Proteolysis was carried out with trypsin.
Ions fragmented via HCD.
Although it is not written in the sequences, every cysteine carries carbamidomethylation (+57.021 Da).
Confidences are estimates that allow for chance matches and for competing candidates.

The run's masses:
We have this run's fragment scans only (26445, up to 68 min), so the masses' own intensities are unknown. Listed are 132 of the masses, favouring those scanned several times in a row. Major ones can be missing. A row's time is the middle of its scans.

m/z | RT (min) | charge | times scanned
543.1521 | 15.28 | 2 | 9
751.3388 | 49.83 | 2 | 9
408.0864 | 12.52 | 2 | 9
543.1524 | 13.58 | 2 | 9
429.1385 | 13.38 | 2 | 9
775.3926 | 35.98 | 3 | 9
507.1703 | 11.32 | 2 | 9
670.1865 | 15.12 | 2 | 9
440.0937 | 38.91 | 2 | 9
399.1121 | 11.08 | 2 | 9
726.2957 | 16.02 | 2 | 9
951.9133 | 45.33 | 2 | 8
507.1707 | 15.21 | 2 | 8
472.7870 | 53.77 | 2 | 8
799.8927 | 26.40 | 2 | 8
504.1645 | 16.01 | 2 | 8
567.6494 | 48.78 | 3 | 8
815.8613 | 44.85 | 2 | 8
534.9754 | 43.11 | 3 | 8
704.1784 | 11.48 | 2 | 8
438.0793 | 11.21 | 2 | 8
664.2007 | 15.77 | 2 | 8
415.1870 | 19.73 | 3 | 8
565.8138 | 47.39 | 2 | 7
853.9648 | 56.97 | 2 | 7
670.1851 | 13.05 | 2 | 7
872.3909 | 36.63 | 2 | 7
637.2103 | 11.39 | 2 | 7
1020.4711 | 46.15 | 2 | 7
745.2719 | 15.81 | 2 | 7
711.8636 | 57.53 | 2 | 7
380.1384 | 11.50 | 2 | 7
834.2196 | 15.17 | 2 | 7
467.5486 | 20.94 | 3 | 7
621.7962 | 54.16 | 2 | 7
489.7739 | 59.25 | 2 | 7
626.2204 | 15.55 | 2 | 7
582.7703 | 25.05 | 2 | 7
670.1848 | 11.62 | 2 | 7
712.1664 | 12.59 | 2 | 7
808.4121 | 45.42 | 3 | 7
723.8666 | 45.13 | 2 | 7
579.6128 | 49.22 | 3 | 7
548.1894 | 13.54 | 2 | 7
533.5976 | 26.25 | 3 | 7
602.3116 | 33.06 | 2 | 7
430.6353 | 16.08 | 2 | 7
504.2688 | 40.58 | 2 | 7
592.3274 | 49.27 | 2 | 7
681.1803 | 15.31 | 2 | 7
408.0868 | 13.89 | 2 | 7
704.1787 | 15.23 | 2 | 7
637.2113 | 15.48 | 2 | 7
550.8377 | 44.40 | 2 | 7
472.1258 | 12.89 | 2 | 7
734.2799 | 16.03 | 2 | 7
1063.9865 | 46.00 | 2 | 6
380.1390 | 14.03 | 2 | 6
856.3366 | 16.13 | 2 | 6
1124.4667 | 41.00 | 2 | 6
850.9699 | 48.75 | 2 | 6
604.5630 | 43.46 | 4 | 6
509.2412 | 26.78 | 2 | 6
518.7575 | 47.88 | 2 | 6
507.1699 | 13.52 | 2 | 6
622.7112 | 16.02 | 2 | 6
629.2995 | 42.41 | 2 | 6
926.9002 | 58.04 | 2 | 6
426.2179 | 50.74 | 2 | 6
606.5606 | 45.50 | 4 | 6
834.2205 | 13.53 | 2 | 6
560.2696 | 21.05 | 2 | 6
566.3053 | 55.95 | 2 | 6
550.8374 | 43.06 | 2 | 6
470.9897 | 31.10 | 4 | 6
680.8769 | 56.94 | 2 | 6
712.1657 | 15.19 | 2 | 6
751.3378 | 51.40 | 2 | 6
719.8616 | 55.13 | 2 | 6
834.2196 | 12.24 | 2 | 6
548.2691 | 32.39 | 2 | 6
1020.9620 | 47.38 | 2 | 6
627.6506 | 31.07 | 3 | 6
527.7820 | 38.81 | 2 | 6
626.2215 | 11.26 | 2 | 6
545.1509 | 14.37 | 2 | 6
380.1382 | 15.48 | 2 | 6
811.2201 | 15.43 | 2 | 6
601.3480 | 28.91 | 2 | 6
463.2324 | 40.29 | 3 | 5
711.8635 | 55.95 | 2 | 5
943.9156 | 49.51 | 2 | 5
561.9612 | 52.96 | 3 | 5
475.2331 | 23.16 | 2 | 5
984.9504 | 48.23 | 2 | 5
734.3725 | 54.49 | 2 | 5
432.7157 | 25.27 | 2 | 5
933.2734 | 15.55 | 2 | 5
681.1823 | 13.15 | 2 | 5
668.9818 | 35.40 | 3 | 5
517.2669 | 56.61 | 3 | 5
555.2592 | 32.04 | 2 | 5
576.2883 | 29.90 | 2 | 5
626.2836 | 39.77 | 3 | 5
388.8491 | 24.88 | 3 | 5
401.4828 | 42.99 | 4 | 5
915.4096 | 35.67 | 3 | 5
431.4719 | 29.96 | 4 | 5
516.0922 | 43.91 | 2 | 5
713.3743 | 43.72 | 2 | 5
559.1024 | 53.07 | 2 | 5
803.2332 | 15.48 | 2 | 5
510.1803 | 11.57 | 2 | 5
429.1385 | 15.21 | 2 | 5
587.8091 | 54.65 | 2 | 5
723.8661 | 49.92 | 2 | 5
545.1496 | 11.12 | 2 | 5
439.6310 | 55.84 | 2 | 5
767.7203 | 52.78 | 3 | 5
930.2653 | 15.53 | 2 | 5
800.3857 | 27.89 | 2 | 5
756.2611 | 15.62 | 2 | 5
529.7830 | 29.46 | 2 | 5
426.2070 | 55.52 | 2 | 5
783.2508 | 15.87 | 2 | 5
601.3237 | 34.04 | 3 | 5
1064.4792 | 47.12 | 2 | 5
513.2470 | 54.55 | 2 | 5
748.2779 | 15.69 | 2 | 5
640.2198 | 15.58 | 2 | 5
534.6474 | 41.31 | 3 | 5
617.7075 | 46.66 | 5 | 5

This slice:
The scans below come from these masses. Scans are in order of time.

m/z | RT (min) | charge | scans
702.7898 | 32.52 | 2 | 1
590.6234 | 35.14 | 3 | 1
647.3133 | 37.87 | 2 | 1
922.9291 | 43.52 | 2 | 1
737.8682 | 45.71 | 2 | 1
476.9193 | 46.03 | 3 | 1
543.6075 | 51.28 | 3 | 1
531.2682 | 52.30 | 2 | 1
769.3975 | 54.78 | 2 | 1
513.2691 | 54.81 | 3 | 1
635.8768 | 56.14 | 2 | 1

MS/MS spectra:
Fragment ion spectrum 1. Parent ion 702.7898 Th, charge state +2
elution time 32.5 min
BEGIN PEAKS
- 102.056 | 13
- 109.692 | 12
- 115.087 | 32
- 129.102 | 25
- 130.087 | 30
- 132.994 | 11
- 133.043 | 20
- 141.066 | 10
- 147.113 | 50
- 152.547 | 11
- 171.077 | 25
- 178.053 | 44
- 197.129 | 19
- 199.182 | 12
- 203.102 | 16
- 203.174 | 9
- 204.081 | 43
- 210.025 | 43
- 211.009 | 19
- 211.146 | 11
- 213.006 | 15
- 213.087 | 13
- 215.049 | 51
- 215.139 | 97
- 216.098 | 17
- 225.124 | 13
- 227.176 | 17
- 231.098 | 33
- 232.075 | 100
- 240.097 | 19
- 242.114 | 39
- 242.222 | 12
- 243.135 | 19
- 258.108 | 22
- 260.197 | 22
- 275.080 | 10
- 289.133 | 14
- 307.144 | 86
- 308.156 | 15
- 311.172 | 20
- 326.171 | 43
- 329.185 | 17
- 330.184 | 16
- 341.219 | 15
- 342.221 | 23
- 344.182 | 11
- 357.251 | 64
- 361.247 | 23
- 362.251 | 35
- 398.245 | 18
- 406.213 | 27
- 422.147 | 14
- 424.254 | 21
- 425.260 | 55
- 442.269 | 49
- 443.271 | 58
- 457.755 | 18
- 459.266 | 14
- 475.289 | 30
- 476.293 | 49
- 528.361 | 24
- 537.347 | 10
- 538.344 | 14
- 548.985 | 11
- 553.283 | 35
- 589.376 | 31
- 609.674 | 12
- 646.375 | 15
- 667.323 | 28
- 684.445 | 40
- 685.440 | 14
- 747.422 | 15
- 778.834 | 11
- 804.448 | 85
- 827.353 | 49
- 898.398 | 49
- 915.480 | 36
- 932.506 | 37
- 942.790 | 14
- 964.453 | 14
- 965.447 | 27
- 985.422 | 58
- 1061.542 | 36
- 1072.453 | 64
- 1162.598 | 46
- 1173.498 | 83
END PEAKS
Annotation: 147.11 = y1; 307.14 = y2; 406.21 = y3; 553.28 = y4; 667.32 = y5; 827.35 = y6; 898.40 = y7; 985.42 = y8; 1072.45 = y9; 1173.50 = y10; 232.08 = b2; 129.10 = y1-18; 130.09 = y1-17; 289.13 = y2-18; 204.08 = a2; 422.15 = CNF internal; 133.04 = immonium C(cam)
Rank 1: ACTSSACNFVCK, 99%

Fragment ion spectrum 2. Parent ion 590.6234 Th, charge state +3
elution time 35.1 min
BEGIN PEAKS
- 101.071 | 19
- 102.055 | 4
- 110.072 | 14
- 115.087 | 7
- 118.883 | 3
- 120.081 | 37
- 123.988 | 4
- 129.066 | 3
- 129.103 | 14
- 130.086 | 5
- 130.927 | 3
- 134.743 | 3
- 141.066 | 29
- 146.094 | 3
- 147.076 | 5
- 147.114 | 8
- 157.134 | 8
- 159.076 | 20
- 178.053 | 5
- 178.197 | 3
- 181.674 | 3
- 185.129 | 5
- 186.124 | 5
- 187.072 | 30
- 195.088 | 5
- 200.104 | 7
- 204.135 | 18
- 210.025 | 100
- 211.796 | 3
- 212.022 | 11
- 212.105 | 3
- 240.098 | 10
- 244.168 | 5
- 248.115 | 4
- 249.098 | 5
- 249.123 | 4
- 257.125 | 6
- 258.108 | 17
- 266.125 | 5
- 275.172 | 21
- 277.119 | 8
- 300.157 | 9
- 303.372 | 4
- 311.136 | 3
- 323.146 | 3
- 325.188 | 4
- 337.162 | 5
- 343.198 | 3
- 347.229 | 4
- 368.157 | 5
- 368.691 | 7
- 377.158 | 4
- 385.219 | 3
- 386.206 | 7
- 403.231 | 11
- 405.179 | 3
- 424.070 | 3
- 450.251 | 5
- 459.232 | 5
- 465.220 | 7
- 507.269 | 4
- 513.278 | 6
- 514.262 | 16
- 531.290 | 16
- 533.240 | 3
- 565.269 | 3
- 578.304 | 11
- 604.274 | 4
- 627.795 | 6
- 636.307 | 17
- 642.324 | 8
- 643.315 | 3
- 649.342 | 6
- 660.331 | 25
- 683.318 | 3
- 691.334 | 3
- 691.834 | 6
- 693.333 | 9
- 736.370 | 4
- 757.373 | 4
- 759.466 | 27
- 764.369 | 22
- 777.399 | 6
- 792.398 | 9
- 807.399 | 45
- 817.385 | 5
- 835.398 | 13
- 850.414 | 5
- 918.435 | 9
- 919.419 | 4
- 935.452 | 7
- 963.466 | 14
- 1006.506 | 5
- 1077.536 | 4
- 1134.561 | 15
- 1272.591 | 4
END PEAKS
Annotation: 147.11 = y1; 204.14 = y2; 275.17 = y3; 403.23 = y4; 531.29 = y5; 660.33 = y6; 807.40 = y7; 935.45 = y8; 1006.51 = y9; 1077.54 = y10; 1134.56 = y11; 792.40 = y15^2+; 187.07 = b2; 258.11 = b3; 636.31 = b6; 693.33 = b7; 764.37 = b8; 835.40 = b9; 963.47 = b10; 129.10 = y1-18; 130.09 = y1-17; 186.12 = y2-18; 385.22 = y4-18; 386.21 = y4-17; 514.26 = y5-17; 642.32 = y6-18; 643.32 = y6-17; 918.44 = y8-17; 459.23 = y8-18^2+; 627.80 = y12-17^2+; 691.33 = y13-18^2+; 691.83 = y13-17^2+; 240.10 = b3-18; 817.39 = b9-18; 159.08 = a2; 736.37 = a8; 129.07 = GA internal; 157.13 = AL-28 internal; 185.13 = AL internal; 195.09 = HG internal; 200.10 = AQ internal; 249.12 = FE-28 internal; 257.13 = QQ internal; 266.13 = QH internal; 277.12 = FE internal; 300.16 = DAL internal; 323.15 = QHG internal; 337.16 = HGAA internal; 405.18 = QFE internal; 533.24 = QFEQ internal; 101.07 = immonium Q; 102.06 = immonium E; 110.07 = immonium H; 120.08 = immonium F
Rank 1: ADALQHGAAQFEQQAGK, 99%

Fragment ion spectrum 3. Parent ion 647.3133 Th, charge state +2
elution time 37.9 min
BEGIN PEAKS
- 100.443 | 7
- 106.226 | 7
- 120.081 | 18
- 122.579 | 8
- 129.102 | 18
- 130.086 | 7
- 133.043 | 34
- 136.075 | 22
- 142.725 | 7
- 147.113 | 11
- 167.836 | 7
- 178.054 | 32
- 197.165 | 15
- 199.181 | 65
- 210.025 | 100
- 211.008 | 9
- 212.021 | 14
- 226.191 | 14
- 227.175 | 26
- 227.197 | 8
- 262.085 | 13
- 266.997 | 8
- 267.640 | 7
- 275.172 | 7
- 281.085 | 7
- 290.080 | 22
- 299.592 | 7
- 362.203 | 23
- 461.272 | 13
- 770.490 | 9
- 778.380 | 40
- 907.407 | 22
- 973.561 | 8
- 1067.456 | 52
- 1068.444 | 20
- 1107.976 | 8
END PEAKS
Annotation: 147.11 = y1; 275.17 = y2; 362.20 = y3; 461.27 = y4; 778.38 = y7; 907.41 = y8; 1067.46 = y9; 227.18 = b2; 129.10 = y1-18; 130.09 = y1-17; 199.18 = a2; 133.04 = immonium C(cam)
Rank 1: LLCEMGEVSQK, 99%

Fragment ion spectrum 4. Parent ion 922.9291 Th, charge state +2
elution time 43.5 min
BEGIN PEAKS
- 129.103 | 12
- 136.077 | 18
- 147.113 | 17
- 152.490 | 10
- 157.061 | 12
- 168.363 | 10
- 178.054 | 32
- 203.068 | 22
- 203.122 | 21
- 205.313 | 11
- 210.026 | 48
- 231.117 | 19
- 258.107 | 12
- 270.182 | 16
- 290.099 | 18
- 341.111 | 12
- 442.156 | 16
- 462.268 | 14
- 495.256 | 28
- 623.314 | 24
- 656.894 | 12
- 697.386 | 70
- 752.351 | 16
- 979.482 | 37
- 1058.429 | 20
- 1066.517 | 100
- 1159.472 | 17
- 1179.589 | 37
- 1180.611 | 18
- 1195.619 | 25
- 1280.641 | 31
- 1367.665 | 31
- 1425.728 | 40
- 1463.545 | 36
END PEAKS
Annotation: 147.11 = y1; 495.26 = y4; 623.31 = y5; 752.35 = y6; 979.48 = y8; 1066.52 = y9; 1179.59 = y10; 1280.64 = y11; 1367.67 = y12; 203.07 = b2; 290.10 = b3; 129.10 = y1-18; 258.11 = EQ internal; 136.08 = immonium Y
Rank 1: SDSSTSTLSNLEQNYAK, 99%

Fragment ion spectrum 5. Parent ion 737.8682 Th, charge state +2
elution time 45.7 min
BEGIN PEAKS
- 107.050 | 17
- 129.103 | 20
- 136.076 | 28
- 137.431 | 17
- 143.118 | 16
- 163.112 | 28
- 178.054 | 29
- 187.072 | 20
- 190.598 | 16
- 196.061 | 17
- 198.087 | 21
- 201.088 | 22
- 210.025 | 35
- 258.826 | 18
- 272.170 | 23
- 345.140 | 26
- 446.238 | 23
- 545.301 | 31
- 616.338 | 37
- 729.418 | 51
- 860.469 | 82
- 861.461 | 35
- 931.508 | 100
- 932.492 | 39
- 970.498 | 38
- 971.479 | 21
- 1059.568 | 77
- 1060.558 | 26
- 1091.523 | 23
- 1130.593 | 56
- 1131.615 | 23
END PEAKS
Annotation: 446.24 = y4; 545.30 = y5; 616.34 = y6; 729.42 = y7; 860.47 = y8; 931.51 = y9; 1059.57 = y10; 1130.59 = y11; 345.14 = b4; 198.09 = b3-18; 187.07 = GE internal; 201.09 = EA internal
Rank 1: ASGEAQAMLAVAEAR, 99%

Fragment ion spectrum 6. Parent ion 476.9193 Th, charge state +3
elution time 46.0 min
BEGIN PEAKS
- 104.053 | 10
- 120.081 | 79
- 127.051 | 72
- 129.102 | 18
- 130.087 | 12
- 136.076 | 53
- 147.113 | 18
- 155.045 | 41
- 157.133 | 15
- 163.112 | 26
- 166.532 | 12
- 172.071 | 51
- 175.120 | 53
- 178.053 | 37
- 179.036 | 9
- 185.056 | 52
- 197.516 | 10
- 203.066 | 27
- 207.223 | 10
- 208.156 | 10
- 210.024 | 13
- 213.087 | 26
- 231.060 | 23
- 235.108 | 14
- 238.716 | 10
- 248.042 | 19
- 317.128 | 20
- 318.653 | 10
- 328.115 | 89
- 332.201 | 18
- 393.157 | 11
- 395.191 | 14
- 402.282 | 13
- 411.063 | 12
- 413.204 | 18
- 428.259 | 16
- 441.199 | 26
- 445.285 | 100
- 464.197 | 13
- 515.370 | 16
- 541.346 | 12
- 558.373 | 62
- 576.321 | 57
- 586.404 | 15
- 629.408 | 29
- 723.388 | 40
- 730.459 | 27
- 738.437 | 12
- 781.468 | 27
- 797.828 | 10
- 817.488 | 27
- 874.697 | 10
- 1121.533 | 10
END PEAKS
Annotation: 175.12 = y1; 332.20 = y2; 445.29 = y3; 558.37 = y4; 629.41 = y5; 730.46 = y6; 817.49 = y7; 172.07 = b2; 428.26 = y3-17; 541.35 = y4-17; 155.05 = b2-17; 328.12 = PDD internal; 441.20 = PDDL internal
Rank 1: GNPDDLSTAILR(+0.98)R, 90%

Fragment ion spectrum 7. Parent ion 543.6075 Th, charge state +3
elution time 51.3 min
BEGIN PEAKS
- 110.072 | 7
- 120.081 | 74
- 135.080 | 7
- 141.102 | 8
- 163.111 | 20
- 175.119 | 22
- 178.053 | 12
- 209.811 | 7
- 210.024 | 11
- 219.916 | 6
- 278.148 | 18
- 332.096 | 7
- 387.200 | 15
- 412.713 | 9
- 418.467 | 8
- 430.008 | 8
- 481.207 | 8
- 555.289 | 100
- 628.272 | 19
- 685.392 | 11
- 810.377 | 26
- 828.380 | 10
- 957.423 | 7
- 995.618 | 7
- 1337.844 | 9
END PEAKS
Annotation: 175.12 = y1; 387.20 = y3; 555.29 = y5; 278.15 = y5^2+; 481.21 = b4; 628.27 = b5; 828.38 = b7; 810.38 = b7-18; 110.07 = immonium H; 120.08 = immonium F
Rank 1: HVDEFLSFVPAPDR, 90%

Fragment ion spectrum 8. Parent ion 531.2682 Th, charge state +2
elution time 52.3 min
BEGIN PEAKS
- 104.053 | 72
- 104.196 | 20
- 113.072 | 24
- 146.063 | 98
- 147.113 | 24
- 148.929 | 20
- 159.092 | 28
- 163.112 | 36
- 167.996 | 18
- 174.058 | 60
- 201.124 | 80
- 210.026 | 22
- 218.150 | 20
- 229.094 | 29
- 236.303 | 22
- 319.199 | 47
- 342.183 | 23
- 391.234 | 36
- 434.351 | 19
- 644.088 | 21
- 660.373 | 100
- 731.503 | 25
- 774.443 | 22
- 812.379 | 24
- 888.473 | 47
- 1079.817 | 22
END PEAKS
Annotation: 147.11 = y1; 218.15 = y2; 319.20 = y3; 660.37 = y6; 888.47 = y8; 174.06 = b1; 201.12 = y2-17; 146.06 = a1; 229.09 = NN internal; 104.05 = immonium M
Rank 1: (+42.01)-MDINNLTAK, 98%

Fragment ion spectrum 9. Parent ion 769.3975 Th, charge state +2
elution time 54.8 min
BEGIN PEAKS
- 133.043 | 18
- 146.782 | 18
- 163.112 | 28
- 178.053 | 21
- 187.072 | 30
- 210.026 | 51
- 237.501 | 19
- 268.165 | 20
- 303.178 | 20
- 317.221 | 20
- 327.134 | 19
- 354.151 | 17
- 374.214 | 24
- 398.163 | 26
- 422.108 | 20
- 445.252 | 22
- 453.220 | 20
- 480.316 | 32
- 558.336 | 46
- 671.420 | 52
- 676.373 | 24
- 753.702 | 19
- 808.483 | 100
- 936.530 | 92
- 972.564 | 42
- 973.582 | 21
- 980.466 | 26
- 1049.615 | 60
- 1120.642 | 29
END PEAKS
Annotation: 303.18 = y3; 374.21 = y4; 445.25 = y5; 558.34 = y6; 671.42 = y7; 808.48 = y8; 936.53 = y9; 1049.62 = y10; 1120.64 = y11; 676.37 = y13^2+; 187.07 = b2; 980.47 = b9; 133.04 = immonium C(cam)
Rank 1: DAACALQHLLAAAGR, 99%

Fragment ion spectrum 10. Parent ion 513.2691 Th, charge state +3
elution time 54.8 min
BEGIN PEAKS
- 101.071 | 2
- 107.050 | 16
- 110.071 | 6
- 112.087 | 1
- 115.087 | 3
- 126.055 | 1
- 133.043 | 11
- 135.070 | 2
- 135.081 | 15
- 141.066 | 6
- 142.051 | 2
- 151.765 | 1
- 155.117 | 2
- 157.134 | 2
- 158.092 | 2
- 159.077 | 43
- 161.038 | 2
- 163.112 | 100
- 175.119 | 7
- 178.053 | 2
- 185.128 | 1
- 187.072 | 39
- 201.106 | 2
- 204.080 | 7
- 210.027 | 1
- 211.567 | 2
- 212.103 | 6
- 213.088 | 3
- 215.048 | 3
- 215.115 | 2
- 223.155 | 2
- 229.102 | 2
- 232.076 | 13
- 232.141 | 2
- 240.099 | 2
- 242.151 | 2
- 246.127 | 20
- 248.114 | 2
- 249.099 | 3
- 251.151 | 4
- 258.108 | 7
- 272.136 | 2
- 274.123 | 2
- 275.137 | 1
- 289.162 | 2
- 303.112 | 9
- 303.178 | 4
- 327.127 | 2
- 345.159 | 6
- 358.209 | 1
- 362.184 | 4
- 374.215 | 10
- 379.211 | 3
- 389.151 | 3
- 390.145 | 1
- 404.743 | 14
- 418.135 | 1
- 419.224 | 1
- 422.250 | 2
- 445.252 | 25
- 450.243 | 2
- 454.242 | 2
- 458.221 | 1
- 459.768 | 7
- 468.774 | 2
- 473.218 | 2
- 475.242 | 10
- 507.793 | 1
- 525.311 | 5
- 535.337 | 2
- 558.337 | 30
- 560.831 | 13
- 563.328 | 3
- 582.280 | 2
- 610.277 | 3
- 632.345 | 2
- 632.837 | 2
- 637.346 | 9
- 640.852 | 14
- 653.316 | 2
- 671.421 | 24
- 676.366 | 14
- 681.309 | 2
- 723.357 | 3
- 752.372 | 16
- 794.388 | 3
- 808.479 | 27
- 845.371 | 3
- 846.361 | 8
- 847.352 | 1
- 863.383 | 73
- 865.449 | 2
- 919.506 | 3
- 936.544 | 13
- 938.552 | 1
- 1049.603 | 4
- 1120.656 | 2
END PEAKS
The same neutral mass as scan 9, in a different charge state and at about the same time. Shared peaks include that scan's y4, y5, y6, y7, y8, y9, y11 and y13^2+.
Annotation: 175.12 = y1; 232.14 = y2; 303.18 = y3; 374.22 = y4; 445.25 = y5; 558.34 = y6; 671.42 = y7; 808.48 = y8; 404.74 = y8^2+; 936.54 = y9; 468.77 = y9^2+; 525.31 = y10^2+; 1120.66 = y11; 560.83 = y11^2+; 640.85 = y12^2+; 676.37 = y13^2+; 187.07 = b2; 258.11 = b3; 418.14 = b4; 158.09 = y1-17; 215.12 = y2-17; 919.51 = y9-17; 240.10 = b3-18; 159.08 = a2; 390.15 = a4; 157.13 = AL-28 internal; 185.13 = AL internal; 204.08 = AC-28 internal; 223.16 = HL-28 internal; 232.08 = AC internal; 242.15 = LQ internal; 251.15 = HL internal; 303.11 = AAC internal; 345.16 = CAL internal; 379.21 = LQH internal; 450.24 = ALQH internal; 473.22 = CALQ internal; 101.07 = immonium Q; 110.07 = immonium H; 112.09 = immonium R-17; 133.04 = immonium C(cam)
Rank 1: DAACALQHLLAAAGR, 99%

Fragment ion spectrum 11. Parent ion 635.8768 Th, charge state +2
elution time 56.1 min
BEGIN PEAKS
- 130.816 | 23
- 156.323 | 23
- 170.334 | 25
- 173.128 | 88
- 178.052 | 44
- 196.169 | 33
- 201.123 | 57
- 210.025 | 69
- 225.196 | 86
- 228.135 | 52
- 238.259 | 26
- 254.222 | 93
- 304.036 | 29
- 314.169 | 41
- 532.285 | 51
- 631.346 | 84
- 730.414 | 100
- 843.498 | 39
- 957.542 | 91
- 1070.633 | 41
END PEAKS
Annotation: 532.29 = y5; 631.35 = y6; 730.41 = y7; 843.50 = y8; 957.54 = y9; 1070.63 = y10; 201.12 = b2; 173.13 = a2; 228.14 = LN internal
Rank 1: SILNLVVAATNR, 99%

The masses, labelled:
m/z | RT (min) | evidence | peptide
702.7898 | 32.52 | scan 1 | ACTSSACNFVCK
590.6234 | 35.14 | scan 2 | ADALQHGAAQFEQQAGK
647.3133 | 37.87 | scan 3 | LLCEMGEVSQK
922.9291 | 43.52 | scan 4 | SDSSTSTLSNLEQNYAK
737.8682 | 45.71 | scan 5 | ASGEAQAMLAVAEAR
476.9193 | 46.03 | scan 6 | GNPDDLSTAILR(+0.98)R
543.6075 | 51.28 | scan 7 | HVDEFLSFVPAPDR
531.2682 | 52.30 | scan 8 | (+42.01)-MDINNLTAK
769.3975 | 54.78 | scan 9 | DAACALQHLLAAAGR
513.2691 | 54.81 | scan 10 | DAACALQHLLAAAGR
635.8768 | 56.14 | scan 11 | SILNLVVAATNR